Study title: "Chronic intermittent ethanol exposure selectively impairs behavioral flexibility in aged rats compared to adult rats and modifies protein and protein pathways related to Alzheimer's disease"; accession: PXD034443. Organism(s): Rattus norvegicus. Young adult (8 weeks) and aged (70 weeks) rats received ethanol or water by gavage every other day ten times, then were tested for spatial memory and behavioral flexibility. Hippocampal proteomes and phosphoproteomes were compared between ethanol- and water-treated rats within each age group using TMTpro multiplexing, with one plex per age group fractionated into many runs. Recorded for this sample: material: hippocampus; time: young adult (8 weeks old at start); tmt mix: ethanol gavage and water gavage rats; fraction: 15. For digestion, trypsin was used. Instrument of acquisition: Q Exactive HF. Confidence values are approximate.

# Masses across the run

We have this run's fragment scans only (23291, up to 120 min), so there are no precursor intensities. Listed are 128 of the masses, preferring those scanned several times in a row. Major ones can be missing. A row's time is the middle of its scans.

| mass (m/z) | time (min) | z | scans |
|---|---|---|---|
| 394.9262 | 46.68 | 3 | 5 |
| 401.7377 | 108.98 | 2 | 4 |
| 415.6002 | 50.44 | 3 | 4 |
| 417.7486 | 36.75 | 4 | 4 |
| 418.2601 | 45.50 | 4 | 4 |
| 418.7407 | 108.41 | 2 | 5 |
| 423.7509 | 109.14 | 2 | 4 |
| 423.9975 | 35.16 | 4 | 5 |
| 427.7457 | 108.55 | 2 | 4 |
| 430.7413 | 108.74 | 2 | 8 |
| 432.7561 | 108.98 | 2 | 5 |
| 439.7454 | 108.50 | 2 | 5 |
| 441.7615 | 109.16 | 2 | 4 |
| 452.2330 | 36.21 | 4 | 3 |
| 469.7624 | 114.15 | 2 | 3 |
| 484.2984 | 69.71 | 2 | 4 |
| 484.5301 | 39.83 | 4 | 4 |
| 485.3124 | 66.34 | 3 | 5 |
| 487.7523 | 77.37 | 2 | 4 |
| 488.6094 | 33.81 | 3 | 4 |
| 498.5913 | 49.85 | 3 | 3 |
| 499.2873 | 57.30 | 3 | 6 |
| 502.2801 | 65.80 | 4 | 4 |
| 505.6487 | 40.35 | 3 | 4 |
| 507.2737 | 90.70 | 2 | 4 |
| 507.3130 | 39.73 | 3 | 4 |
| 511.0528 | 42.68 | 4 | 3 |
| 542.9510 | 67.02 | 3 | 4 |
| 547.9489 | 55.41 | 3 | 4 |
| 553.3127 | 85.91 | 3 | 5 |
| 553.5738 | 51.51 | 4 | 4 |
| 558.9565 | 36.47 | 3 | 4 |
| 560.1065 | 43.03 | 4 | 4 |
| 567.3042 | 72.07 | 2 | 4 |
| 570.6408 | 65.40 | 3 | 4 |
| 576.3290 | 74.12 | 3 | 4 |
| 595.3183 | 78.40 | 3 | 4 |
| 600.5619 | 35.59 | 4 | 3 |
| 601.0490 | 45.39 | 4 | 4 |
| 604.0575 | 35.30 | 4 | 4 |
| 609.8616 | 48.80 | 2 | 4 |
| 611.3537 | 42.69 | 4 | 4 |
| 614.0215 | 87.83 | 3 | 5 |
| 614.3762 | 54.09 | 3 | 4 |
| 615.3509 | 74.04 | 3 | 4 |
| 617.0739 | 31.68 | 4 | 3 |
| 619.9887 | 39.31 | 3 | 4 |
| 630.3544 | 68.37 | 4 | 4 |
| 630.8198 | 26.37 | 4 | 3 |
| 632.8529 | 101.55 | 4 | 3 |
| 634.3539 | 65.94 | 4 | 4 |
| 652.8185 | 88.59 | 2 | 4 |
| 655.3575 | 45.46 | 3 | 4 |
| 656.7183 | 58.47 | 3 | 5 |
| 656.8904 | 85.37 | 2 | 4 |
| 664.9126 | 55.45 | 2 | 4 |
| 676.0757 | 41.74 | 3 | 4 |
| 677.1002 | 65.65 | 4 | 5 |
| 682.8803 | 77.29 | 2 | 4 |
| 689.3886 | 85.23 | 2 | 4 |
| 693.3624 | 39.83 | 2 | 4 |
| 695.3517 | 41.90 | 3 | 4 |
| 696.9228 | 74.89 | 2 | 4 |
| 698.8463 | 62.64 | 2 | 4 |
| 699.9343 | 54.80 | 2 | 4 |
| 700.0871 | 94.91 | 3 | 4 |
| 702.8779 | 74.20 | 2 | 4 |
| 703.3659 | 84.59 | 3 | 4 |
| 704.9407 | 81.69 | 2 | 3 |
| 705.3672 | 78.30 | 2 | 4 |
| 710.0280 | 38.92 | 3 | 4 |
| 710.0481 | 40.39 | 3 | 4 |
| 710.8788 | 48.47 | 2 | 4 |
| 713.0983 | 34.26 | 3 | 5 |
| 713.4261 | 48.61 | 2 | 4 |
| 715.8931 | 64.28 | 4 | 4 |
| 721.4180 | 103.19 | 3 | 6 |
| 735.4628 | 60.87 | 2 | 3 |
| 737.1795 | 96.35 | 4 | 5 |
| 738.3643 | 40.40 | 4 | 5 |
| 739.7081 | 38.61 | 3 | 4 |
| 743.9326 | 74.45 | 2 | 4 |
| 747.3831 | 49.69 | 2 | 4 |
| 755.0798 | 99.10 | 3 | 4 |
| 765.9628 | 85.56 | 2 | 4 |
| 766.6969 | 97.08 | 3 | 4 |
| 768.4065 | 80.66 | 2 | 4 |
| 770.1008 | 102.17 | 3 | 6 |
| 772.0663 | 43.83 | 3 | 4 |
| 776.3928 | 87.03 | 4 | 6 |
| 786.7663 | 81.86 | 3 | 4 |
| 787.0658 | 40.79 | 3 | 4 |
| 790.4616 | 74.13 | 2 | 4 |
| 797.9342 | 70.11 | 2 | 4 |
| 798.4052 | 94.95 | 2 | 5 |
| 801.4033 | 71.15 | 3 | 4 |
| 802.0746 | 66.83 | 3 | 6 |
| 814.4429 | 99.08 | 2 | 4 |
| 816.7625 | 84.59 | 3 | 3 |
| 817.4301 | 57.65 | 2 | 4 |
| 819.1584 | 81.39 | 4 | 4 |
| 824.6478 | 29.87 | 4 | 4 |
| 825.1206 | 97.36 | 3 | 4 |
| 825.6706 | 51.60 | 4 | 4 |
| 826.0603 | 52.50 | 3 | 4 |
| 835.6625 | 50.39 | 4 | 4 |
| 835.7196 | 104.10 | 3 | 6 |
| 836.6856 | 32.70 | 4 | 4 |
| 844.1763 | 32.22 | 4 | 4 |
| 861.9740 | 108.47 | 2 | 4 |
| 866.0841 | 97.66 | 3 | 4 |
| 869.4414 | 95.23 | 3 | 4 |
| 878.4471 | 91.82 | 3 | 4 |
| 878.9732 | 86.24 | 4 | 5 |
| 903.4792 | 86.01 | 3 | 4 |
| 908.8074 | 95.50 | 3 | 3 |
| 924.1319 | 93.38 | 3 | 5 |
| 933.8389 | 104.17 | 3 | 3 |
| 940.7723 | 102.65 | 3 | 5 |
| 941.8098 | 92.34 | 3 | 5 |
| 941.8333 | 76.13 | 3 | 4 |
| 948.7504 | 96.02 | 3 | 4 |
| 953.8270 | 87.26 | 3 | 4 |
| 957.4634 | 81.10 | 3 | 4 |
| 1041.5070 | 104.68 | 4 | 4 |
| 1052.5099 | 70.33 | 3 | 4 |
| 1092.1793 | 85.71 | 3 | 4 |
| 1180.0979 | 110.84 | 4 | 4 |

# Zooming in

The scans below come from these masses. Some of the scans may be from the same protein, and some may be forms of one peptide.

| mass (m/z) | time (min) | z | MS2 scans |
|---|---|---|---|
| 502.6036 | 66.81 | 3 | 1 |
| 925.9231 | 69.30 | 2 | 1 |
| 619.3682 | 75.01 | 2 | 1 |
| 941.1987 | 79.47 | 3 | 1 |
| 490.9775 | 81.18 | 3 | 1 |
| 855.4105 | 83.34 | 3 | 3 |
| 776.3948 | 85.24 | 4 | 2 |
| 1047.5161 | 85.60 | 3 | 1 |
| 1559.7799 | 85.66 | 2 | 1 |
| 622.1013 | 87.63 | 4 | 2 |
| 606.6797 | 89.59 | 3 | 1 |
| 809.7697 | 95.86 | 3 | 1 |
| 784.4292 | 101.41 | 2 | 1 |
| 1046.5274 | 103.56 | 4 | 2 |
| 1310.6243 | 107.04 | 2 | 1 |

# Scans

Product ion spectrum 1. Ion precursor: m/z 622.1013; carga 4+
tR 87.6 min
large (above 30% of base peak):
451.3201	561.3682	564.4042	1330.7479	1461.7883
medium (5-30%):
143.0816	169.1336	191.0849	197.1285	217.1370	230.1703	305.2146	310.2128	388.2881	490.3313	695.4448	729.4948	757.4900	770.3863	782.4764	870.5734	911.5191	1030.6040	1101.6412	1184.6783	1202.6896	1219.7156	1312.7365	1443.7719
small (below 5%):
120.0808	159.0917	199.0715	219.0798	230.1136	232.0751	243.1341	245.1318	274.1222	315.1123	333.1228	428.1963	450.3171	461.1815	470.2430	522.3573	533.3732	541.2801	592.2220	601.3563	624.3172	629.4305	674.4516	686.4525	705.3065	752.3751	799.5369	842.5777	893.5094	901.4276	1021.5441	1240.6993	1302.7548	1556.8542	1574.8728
Possible identities: {"AGK[TMTpro]PVIC[Carbamidomethyl]ATQMLESMIK[TMTpro]": "99%"}
Fragment ions: PV-CO internal at 169.1336, SM-CO internal at 191.0849, PV internal at 197.1285, ML-CO internal at 217.1370, SM internal at 219.0798, TQ internal at 230.1136, C[Carbamidomethyl]A internal at 232.0751, LE internal at 243.1341, ML internal at 245.1318, IC[Carbamidomethyl] internal at 274.1222, whole tag at 305.2146, PVI internal at 310.2128, C[Carbamidomethyl]AT-H2O internal at 315.1123, C[Carbamidomethyl]AT internal at 333.1228, y1 at 451.3201, C[Carbamidomethyl]ATQ internal at 461.1815, PVIC[Carbamidomethyl] internal at 470.2430, GK[TMTpro] internal at 490.3313, a3 at 533.3732, PVIC[Carbamidomethyl]A internal at 541.2801, b3 at 561.3682, y2 at 564.4042, K[TMTpro]PV internal at 629.4305, GK[TMTpro]PV internal at 686.4525, y3 at 695.4448, a5 at 729.4948, b5 at 757.4900, y4 at 782.4764, a6 at 842.5777, b6 at 870.5734, y5-H2O at 893.5094, y5 at 911.5191, b7 at 1030.6040, b8 at 1101.6412, b9-H2O at 1184.6783, b9 at 1202.6896, a10 at 1302.7548, b10-H2O at 1312.7365, b10 at 1330.7479, b11-H2O at 1443.7719, b11 at 1461.7883, b12-H2O at 1556.8542, b12 at 1574.8728

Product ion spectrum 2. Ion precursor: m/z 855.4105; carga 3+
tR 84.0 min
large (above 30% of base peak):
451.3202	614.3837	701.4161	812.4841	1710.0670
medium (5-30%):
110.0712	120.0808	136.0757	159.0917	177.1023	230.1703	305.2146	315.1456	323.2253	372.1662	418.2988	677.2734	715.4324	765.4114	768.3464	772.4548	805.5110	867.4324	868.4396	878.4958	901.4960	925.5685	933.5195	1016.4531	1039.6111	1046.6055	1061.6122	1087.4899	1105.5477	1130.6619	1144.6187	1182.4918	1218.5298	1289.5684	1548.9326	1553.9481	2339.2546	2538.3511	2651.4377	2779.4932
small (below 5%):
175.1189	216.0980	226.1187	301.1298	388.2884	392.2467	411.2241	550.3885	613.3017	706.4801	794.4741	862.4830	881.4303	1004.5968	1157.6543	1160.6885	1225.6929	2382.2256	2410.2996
Possible identities: {"ASSQSTDPLEAMAMGSVEASYK[TMTpro]": "99%"}
Fragment ions: immonium Y at 136.0757, whole tag at 305.2146, PLEA internal at 411.2241, y1 at 451.3202, PLEAMA internal at 613.3017, y2 at 614.3837, b7 at 677.2734, y3 at 701.4161, y4 at 772.4548, y5 at 901.4960, b10 at 1016.4531, b11 at 1087.4899, y8 at 1144.6187, b12 at 1218.5298, b13 at 1289.5684

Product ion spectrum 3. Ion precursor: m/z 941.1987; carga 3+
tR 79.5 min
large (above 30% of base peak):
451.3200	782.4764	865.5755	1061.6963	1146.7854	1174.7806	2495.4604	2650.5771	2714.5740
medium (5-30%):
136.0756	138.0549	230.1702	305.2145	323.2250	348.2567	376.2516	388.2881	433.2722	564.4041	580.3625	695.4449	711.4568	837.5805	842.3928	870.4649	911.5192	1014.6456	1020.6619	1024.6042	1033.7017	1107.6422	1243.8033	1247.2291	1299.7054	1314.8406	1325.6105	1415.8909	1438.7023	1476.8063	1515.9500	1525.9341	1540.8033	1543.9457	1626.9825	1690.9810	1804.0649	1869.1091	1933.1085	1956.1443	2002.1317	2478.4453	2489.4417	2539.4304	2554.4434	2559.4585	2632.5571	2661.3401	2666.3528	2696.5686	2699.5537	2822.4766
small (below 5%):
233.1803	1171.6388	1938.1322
Possible identities: {"[TMTpro]-AGK[TMTpro]PVIC[Carbamidomethyl]ANQM[Oxidation]LESMIK[TMTpro] via the M+3 peak": "75%", "[TMTpro]-AGK[TMTpro]PVIC[Carbamidomethyl]AN[Deamidated]QM[Oxidation]LESMIK[TMTpro] via the M+2 peak": "25%"}
Deamidation and a 13C precursor both add about 1 Da.
Fragment ions under the best match: whole tag at 305.2145, a1 at 348.2567, b1 at 376.2516, b2 at 433.2722, y1 at 451.3200, y2 at 564.4041, y3 at 695.4449, y4 at 782.4764, a3 at 837.5805, b3 at 865.5755, y5 at 911.5192, y6 at 1024.6042, a5 at 1033.7017, b5 at 1061.6963, y7-CH4SO at 1107.6422, a6 at 1146.7854, y7 at 1171.6388, b6 at 1174.7806, y8 at 1299.7054

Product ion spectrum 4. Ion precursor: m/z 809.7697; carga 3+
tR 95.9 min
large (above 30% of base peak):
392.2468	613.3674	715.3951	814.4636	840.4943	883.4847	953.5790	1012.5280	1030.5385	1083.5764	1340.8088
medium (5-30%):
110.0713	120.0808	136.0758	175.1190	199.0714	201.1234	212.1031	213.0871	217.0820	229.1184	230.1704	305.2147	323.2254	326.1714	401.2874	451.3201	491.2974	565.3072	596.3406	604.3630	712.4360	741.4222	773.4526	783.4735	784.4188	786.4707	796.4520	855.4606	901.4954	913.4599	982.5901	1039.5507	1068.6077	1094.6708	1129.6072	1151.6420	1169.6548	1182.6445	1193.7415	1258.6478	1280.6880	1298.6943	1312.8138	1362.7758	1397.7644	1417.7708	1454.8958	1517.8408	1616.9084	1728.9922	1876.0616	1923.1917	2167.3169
Possible identities: {"[TMTpro]-SPPEVSEVETDLGAVPDLLR": "99%"}
Fragment ions: y1 at 175.1190, SE-H2O internal at 199.0714, EV-CO internal at 201.1234, PD internal at 213.0871, SE internal at 217.0820, EV internal at 229.1184, whole tag at 305.2147, PEV internal at 326.1714, b1 at 392.2468, y3 at 401.2874, y5-NH3 at 596.3406, y5 at 613.3674, y6 at 712.4360, b4 at 715.3951, y7 at 783.4735, a5 at 786.4707, b5-H2O at 796.4520, b5 at 814.4636, y8 at 840.4943, b6-H2O at 883.4847, b6 at 901.4954, y9 at 953.5790, b7-H2O at 1012.5280, b7 at 1030.5385, y10 at 1068.6077, b8 at 1129.6072, y11-H2O at 1151.6420, y11 at 1169.6548, b9 at 1258.6478, y12-H2O at 1280.6880, y12 at 1298.6943, y13 at 1397.7644

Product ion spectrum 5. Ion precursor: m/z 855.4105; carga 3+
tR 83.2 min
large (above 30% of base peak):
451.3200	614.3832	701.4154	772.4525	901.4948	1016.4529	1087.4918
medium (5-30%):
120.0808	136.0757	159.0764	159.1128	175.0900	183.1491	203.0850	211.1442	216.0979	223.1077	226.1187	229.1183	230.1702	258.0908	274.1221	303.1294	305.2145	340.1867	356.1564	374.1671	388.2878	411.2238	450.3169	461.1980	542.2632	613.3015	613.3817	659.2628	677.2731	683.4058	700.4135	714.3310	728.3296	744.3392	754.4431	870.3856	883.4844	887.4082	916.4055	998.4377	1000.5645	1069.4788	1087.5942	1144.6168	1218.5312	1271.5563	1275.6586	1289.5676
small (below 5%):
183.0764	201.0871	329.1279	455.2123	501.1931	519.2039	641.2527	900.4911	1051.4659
Same precursor as scan 2. Shared peaks include that scan's b12, b13, y1, y2, y3, y4, y5 and y8.
Possible identities: {"ASSQSTDPLEAMAMGSVEASYK[TMTpro]": "99%"}
Fragment ions: immonium Y at 136.0757, b2 at 159.0764, AM-CO internal at 175.0900, EA-H2O internal at 183.0764, PL-CO internal at 183.1491, EA internal at 201.0871, AM internal at 203.0850, PL internal at 211.1442, SQ internal at 216.0979, VE internal at 229.1183, AMA internal at 274.1221, SSQ internal at 303.1294, whole tag at 305.2145, PLE internal at 340.1867, b4-H2O at 356.1564, b4 at 374.1671, PLEA internal at 411.2238, y1 at 451.3200, DPLE internal at 455.2123, b5 at 461.1980, PLEAM internal at 542.2632, PLEAMA internal at 613.3015, y2 at 614.3832, b7-H2O at 659.2628, b7 at 677.2731, y3-H2O at 683.4058, y3 at 701.4154, y4-H2O at 754.4431, y4 at 772.4525, b9-NH3 at 870.3856, y5-H2O at 883.4844, b9 at 887.4082, y5 at 901.4948, b10-H2O at 998.4377, y6 at 1000.5645, b10 at 1016.4529, b11-H2O at 1069.4788, b11 at 1087.4918, y7 at 1087.5942, y8 at 1144.6168, b12 at 1218.5312, b13-H2O at 1271.5563, y9 at 1275.6586, b13 at 1289.5676

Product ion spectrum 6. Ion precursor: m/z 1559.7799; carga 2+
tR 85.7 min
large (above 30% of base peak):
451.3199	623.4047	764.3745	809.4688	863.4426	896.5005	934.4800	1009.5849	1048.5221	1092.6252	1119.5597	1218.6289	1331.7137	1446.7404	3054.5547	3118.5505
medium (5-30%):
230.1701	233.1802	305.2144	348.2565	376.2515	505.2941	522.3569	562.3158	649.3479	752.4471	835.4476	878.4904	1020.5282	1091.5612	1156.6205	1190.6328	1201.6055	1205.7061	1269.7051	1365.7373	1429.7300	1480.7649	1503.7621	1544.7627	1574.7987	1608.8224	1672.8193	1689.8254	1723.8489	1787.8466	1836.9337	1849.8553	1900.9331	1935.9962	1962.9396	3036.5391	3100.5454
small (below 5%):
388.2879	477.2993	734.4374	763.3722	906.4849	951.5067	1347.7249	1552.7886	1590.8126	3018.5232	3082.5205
Possible identities: {"[TMTpro]-AEGSDVANAVLDGADC[Carbamidomethyl]IM[Oxidation]LSGETAK[TMTpro]": "99%"}
Fragment ions: whole tag at 305.2144, a1 at 348.2565, b1 at 376.2515, y1 at 451.3199, a2 at 477.2993, b2 at 505.2941, y2 at 522.3569, b3 at 562.3158, y3 at 623.4047, b4 at 649.3479, y4-H2O at 734.4374, y4 at 752.4471, b5 at 764.3745, y5 at 809.4688, a6 at 835.4476, b6 at 863.4426, y6-H2O at 878.4904, y6 at 896.5005, a7 at 906.4849, b7 at 934.4800, y7 at 1009.5849, a8 at 1020.5282, b8 at 1048.5221, a9 at 1091.5612, y8-CH4SO at 1092.6252, b9 at 1119.5597, y8 at 1156.6205, a10 at 1190.6328, b10-NH3 at 1201.6055, y9-CH4SO at 1205.7061, b10 at 1218.6289, y9 at 1269.7051, b11 at 1331.7137, y10-CH4SO at 1365.7373, y10 at 1429.7300, b12 at 1446.7404, y11-CH4SO at 1480.7649, b13 at 1503.7621, y11 at 1544.7627, b14 at 1574.7987, y13-CH4SO at 1608.8224, y13 at 1672.8193, b15 at 1689.8254, y14-CH4SO at 1723.8489, y14 at 1787.8466, y15-CH4SO at 1836.9337, b16 at 1849.8553, y15 at 1900.9331, y16-CH4SO at 1935.9962, b17 at 1962.9396, precursor at 3118.5505

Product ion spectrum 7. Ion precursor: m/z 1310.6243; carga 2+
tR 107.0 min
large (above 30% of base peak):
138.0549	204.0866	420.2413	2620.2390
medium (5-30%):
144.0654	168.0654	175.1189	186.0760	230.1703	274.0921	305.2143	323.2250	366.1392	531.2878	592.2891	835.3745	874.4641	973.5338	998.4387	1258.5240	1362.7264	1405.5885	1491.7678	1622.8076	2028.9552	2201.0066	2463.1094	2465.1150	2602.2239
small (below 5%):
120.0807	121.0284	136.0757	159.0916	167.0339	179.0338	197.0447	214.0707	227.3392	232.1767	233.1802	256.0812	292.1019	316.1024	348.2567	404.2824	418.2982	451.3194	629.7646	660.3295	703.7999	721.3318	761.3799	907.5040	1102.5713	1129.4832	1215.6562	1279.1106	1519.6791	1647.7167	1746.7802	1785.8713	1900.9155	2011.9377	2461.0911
Possible identities: {"[TMTpro]-N[Deamidated]GDENYMEFLEVLTEQLDR": "99%"}
Fragment ions: immonium F at 120.0807, immonium Y at 136.0757, y1 at 175.1189, whole tag at 305.2143, b1 at 420.2413, y4 at 531.2878, b3 at 592.2891, y5 at 660.3295, b4 at 721.3318, y6 at 761.3799, b5 at 835.3745, y7 at 874.4641, y8 at 973.5338, b6 at 998.4387, y9 at 1102.5713, b7 at 1129.4832, y10 at 1215.6562, b8 at 1258.5240, y11 at 1362.7264, b9 at 1405.5885, y12 at 1491.7678, y13 at 1622.8076, b11 at 1647.7167, b12 at 1746.7802, y14 at 1785.8713, y16-NH3 at 2011.9377, y16 at 2028.9552, y18 at 2201.0066, precursor at 2620.2390

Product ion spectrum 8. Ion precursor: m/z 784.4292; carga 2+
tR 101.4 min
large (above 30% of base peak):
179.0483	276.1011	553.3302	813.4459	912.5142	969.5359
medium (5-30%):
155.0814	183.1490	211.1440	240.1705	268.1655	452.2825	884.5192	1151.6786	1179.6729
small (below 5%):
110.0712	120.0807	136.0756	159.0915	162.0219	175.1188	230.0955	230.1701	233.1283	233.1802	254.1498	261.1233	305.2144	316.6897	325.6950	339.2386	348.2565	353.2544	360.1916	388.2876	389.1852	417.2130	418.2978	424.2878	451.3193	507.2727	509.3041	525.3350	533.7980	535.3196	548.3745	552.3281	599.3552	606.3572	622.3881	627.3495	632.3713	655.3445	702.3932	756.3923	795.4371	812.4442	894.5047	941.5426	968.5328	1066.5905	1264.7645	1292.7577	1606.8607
Possible identities: {"[TMTpro]-FTPYVGPIIPC[Carbamidomethyl]": "99%"}
Fragment ions: immonium F at 120.0807, immonium Y at 136.0756, GP internal at 155.0814, y1 at 179.0483, PI-CO internal at 183.1490, PI internal at 211.1440, PY-CO internal at 233.1283, VGP internal at 254.1498, PY internal at 261.1233, GPI internal at 268.1655, y2 at 276.1011, whole tag at 305.2144, PYV internal at 360.1916, y3 at 389.1852, PYVG internal at 417.2130, a1 at 424.2878, b1 at 452.2825, a2 at 525.3350, b2-H2O at 535.3196, b2 at 553.3302, a3 at 622.3881, PYVGPI internal at 627.3495, b3-H2O at 632.3713, b4-H2O at 795.4371, b4 at 813.4459, a5 at 884.5192, b5-H2O at 894.5047, b5 at 912.5142, a6 at 941.5426, b6 at 969.5359, b7 at 1066.5905, a8 at 1151.6786, b8 at 1179.6729, a9 at 1264.7645, b9 at 1292.7577

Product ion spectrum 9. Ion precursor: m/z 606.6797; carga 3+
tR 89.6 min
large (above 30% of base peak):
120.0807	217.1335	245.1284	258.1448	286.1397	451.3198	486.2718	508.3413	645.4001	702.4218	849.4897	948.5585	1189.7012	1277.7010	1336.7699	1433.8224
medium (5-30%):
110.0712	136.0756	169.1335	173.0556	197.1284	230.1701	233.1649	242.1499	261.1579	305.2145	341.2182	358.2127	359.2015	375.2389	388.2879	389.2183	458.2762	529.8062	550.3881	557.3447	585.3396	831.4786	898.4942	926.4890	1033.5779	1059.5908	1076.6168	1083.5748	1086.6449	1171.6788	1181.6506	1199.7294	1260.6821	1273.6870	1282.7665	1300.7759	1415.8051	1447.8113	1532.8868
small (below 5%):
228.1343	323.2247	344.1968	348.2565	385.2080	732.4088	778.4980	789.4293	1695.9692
Possible identities: {"DGIVPFLQVFGHGK[TMTpro]": "99%"}
Fragment ions: immonium H at 110.0712, immonium F at 120.0807, VP-CO internal at 169.1335, b2 at 173.0556, VP internal at 197.1284, PF-CO internal at 217.1335, QV internal at 228.1343, FL-CO internal at 233.1649, LQ internal at 242.1499, PF internal at 245.1284, a3 at 258.1448, FL internal at 261.1579, b3 at 286.1397, whole tag at 305.2145, LQV internal at 341.2182, VPF internal at 344.1968, PFL internal at 358.2127, b4 at 385.2080, FLQ internal at 389.2183, y1 at 451.3198, PFLQ internal at 486.2718, y2 at 508.3413, PFLQV internal at 585.3396, y3 at 645.4001, y4 at 702.4218, PFLQVF internal at 732.4088, y5 at 849.4897, y6 at 948.5585, y7-NH3 at 1059.5908, y7 at 1076.6168, y8 at 1189.7012, y9 at 1336.7699, y10 at 1433.8224, y11 at 1532.8868

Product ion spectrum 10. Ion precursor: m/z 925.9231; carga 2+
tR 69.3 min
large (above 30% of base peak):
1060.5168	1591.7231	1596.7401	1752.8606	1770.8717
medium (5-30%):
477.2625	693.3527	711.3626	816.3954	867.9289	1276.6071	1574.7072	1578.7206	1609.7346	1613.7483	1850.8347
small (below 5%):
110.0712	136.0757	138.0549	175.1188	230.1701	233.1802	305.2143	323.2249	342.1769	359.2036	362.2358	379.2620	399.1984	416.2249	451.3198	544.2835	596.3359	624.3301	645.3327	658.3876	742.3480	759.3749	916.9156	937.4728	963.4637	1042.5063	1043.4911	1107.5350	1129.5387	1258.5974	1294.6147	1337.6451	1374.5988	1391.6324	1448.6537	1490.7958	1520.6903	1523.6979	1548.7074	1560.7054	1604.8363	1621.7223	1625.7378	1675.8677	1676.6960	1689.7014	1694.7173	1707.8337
Possible identities: {"[TMTpro]-GDFS[Phospho]PFGNTQGPSR": "99%"}
Fragment ions: y1 at 175.1188, whole tag at 305.2143, y3-NH3 at 342.1769, y3 at 359.2036, b1 at 362.2358, y4-NH3 at 399.1984, y4 at 416.2249, b2 at 477.2625, y5 at 544.2835, a3 at 596.3359, b3 at 624.3301, y6 at 645.3327, b4-H3PO4 at 693.3527, y7-NH3 at 742.3480, y7 at 759.3749, y8 at 816.3954, precursor-H2O++ at 916.9156, b6-H3PO4 at 937.4728, y9 at 963.4637, y10-H2O at 1042.5063, y10-NH3 at 1043.4911, y10 at 1060.5168, y11-H3PO4 at 1129.5387, y12-H3PO4 at 1276.6071, b10-H3PO4 at 1337.6451, y13-H3PO4 at 1391.6324, precursor at 1850.8347

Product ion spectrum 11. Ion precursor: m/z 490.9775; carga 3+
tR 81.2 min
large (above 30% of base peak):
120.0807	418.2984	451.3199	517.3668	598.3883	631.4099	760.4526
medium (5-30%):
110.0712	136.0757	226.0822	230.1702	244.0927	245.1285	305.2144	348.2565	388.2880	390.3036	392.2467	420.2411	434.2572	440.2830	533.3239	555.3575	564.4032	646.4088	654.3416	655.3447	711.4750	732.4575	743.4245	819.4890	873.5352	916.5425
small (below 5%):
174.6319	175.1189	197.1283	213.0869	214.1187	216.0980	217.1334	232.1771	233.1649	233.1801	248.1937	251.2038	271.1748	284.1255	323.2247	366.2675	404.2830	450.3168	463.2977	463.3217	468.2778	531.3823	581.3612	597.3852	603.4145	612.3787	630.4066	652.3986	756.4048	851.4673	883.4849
Possible identities: {"[TMTpro]-IVNELFK[TMTpro]": "98%"}
Fragment ions: immonium F at 120.0807, VN internal at 214.1187, NE-CO internal at 216.0980, NE-H2O internal at 226.0822, NE internal at 244.0927, whole tag at 305.2144, a1 at 390.3036, b1 at 418.2984, y1 at 451.3199, b2 at 517.3668, y2-NH3 at 581.3612, y2 at 598.3883, a3 at 603.4145, b3 at 631.4099, y3 at 711.4750, a4 at 732.4575, b4-NH3 at 743.4245, b4 at 760.4526, b5 at 873.5352

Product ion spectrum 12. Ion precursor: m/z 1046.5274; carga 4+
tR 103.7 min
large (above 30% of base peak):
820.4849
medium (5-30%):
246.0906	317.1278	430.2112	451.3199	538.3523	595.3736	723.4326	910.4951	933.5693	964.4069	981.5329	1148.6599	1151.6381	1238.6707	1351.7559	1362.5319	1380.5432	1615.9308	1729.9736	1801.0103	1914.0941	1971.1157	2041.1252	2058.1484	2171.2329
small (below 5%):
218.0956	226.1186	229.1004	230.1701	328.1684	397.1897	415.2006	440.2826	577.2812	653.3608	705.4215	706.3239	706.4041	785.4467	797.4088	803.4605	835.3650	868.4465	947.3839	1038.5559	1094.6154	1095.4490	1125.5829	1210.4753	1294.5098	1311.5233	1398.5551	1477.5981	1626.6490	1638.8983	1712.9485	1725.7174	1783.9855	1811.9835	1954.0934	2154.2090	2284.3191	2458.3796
Possible identities: {"[TMTpro]-NMALFEEEMDTSPMVSSLLSGLANYTNLPQGSK[TMTpro]": "90%"}
Fragment ions: PMV internal at 328.1684, SPMV internal at 415.2006, y1 at 451.3199, y2 at 538.3523, y3 at 595.3736, y4-H2O at 705.4215, y4-NH3 at 706.4041, y4 at 723.4326, y5-NH3 at 803.4605, y5 at 820.4849, y6 at 933.5693, y8 at 1148.6599

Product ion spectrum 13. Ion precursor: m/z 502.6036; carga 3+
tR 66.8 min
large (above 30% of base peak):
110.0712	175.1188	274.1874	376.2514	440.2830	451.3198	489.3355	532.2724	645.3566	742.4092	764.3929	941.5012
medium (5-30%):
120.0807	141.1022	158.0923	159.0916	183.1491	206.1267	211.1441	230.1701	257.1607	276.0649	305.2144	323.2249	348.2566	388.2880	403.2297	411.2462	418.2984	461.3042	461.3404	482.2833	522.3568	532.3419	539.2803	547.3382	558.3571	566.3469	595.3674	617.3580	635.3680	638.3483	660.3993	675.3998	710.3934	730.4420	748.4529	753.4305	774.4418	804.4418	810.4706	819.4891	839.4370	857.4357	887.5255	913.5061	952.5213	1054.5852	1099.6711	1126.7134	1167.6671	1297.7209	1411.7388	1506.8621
Possible identities: {"[TMTpro]-ALC[Carbamidomethyl]DPLEEVR": "99%"}
Fragment ions: y1-NH3 at 158.0923, y1 at 175.1188, y2-NH3 at 257.1607, y2 at 274.1874, whole tag at 305.2144, a1 at 348.2566, b1 at 376.2514, y3 at 403.2297, a2 at 461.3404, b2 at 489.3355, y4 at 532.2724, y5 at 645.3566, y6 at 742.4092, b4 at 764.3929, y7 at 857.4357
Probably co-isolated: [TMTpro]-LEQEHLLEDIAHVR (4+, m/z 502.28): y3 at 411.2462, y4 at 482.2833, b2 at 547.3382, y5 at 595.3674, b3 at 675.3998, y6 at 710.3934, b4 at 804.4418, y7 at 839.4370, b5 at 941.5012, y8 at 952.5213, b6 at 1054.5852, b7 at 1167.6671, b9 at 1411.7388

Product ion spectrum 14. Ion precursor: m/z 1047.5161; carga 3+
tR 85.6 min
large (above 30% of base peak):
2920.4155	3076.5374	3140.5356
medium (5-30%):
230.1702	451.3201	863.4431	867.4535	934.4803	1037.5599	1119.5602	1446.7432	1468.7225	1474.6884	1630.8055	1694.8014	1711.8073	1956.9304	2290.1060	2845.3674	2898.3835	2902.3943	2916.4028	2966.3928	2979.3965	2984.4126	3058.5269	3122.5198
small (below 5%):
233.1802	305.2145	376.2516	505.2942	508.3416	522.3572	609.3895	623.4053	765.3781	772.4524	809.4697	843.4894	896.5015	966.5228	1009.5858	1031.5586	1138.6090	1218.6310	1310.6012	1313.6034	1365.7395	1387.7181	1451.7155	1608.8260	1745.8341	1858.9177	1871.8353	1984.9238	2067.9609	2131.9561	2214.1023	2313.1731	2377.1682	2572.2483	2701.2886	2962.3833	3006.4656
Compared with scan 6, the neutral mass is about 21.98 Da heavier. Recurring here: that scan's b10, b12, y1, y2, y3, y5, y6 and y7. Moved by the same mass: that scan's b15 to 1711.8073, b16 to 1871.8353, b17 to 1984.9238, y13 to 1694.8014.
Possible identities: {"[TMTpro]-AEGSDVANAVLDGADC[Carbamidomethyl]IM[Oxidation]LSGETAK[TMTpro] + a sodium ion in place of a proton (+21.982 Da) (site open)": "90%"}
Fragment ions: whole tag at 305.2145, b1 at 376.2516, y1 at 451.3201, b2 at 505.2942, y2 at 522.3572, y3 at 623.4053, y5 at 809.4697, b6 at 863.4431, y6 at 896.5015, b7 at 934.4803, y7 at 1009.5858, b9 at 1119.5602, y8-H2O at 1138.6090, b10 at 1218.6310, y10-CH4SO at 1365.7395, b12 at 1446.7432, y13-CH4SO at 1630.8055, y13 at 1694.8014, b15 at 1711.8073, y14-CH4SO at 1745.8341, y15-CH4SO at 1858.9177, b16 at 1871.8353, a17 at 1956.9304, b17 at 1984.9238, b18-CH4SO at 2067.9609, b18 at 2131.9561, y19-CH4SO at 2214.1023, y20-CH4SO at 2313.1731, y20 at 2377.1682, y23-CH4SO at 2572.2483, y24-CH4SO at 2701.2886, precursor at 3140.5356

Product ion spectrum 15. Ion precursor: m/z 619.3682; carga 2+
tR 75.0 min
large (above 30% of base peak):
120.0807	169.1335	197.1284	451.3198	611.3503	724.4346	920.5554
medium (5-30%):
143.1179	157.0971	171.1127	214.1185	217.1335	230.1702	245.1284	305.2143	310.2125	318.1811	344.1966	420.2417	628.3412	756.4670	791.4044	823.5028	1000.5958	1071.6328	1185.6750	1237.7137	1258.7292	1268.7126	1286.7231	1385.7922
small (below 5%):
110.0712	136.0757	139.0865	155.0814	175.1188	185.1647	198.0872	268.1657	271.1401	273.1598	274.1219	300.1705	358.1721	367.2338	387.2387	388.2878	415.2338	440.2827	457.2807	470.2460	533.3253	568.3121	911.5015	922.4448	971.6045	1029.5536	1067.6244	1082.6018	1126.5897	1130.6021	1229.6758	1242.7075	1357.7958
Possible identities: {"GIFPVLC[Carbamidomethyl]K[TMTpro]": "99%"}
Fragment ions: immonium F at 120.0807, a2 at 143.1179, PV-CO internal at 169.1335, b2 at 171.1127, PV internal at 197.1284, FP-CO internal at 217.1335, FP internal at 245.1284, LC[Carbamidomethyl] internal at 274.1219, b3-H2O at 300.1705, whole tag at 305.2143, PVL internal at 310.2125, b3 at 318.1811, FPV internal at 344.1966, a4 at 387.2387, b4 at 415.2338, y1 at 451.3198, IFPV internal at 457.2807, PVLC[Carbamidomethyl] internal at 470.2460, y2 at 611.3503, y3 at 724.4346, y4 at 823.5028, y5 at 920.5554, y6 at 1067.6244

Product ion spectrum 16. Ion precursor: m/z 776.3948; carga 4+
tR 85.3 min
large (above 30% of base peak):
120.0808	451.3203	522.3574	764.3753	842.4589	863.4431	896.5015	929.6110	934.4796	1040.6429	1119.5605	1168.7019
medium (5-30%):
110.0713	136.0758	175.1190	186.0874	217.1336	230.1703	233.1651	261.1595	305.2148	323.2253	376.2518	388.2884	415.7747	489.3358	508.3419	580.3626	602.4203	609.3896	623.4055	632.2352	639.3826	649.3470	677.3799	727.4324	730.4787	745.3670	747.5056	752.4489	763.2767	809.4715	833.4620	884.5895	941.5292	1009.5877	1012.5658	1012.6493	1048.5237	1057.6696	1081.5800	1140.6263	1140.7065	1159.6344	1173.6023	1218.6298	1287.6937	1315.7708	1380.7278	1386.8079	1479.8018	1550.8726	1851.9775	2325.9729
Against scan 6, the neutral mass is about 16.00 Da lighter. Recurring here: that scan's b10, y1, y2, y3, y4, y5, y6 and y7. Moved by the same mass: that scan's y8 to 1140.6263.
Possible identities: {"[TMTpro]-AEGSDVANAVLDGADC[Carbamidomethyl]IMLSGETAK[TMTpro]": "99%"}
Fragment ions: AN internal at 186.0874, whole tag at 305.2148, b1 at 376.2518, y1 at 451.3203, y2 at 522.3574, y3 at 623.4055, b4 at 649.3470, y4 at 752.4489, b5 at 764.3753, y5 at 809.4715, b6 at 863.4431, y6 at 896.5015, b7 at 934.4796, y7 at 1009.5877, b8 at 1048.5237, b9 at 1119.5605, y8 at 1140.6263, b10 at 1218.6298

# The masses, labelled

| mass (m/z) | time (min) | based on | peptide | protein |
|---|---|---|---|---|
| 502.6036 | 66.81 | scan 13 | [TMTpro]-ALC[Carbamidomethyl]DPLEEVR | Gcn1 |
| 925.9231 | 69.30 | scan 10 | [TMTpro]-GDFS[Phospho]PFGNTQGPSR | Rab3gap2 |
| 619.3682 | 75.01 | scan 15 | GIFPVLC[Carbamidomethyl]K[TMTpro] | Pkm |
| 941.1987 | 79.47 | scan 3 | [TMTpro]-AGK[TMTpro]PVIC[Carbamidomethyl]ANQM[Oxidation]LESMIK[TMTpro] via the M+3 peak (uncertain) | a variant or close relative of Pkm |
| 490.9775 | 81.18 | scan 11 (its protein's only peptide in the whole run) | [TMTpro]-IVNELFK[TMTpro] | Ubxn2b (rests on one peptide) |
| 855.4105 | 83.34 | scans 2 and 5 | ASSQSTDPLEAMAMGSVEASYK[TMTpro] | Pkm |
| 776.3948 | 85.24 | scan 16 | [TMTpro]-AEGSDVANAVLDGADC[Carbamidomethyl]IMLSGETAK[TMTpro] | Pkm |
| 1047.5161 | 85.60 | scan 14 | [TMTpro]-AEGSDVANAVLDGADC[Carbamidomethyl]IM[Oxidation]LSGETAK[TMTpro] and a sodium ion in place of a proton (+21.982 Da), position not fixed by the fragments | Pkm |
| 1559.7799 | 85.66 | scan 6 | [TMTpro]-AEGSDVANAVLDGADC[Carbamidomethyl]IM[Oxidation]LSGETAK[TMTpro] | Pkm |
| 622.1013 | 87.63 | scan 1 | AGK[TMTpro]PVIC[Carbamidomethyl]ATQMLESMIK[TMTpro] | Pkm |
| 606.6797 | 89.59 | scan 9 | DGIVPFLQVFGHGK[TMTpro] | Slc12a5 |
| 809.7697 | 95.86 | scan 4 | [TMTpro]-SPPEVSEVETDLGAVPDLLR | Rab3gap2 |
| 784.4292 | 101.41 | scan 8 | [TMTpro]-FTPYVGPIIPC[Carbamidomethyl] | Gcn1 |
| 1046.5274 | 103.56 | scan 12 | [TMTpro]-NMALFEEEMDTSPMVSSLLSGLANYTNLPQGSK[TMTpro] | Slc12a5 |
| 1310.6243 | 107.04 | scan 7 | [TMTpro]-N[Deamidated]GDENYMEFLEVLTEQLDR | Slc12a5 |

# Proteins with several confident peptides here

- Scans 1, 2, 3, 5, 6, 14, 15 and 16: 5 peptides of Pyruvate kinase PKM (Pkm, P11980) or of its close relatives.
- Scans 4 and 10: 2 peptides of Rab3 GTPase-activating protein non-catalytic subunit (Rab3gap2, Q5U1Z0). These scans cover residues 445-458 and 976-995 of its 1386 residues.
- Scans 7, 9 and 12: 3 peptides of Solute carrier family 12 member 5 (Slc12a5, Q63633). These scans cover residues 67-99, 539-552 and 1105-1123 of its 1139 residues.
- Scans 8 and 13: 2 peptides of Stalled ribosome sensor GCN1 (Gcn1, F1LRI5). These scans cover residues 1771-1781 and 2013-2022 of its 2671 residues.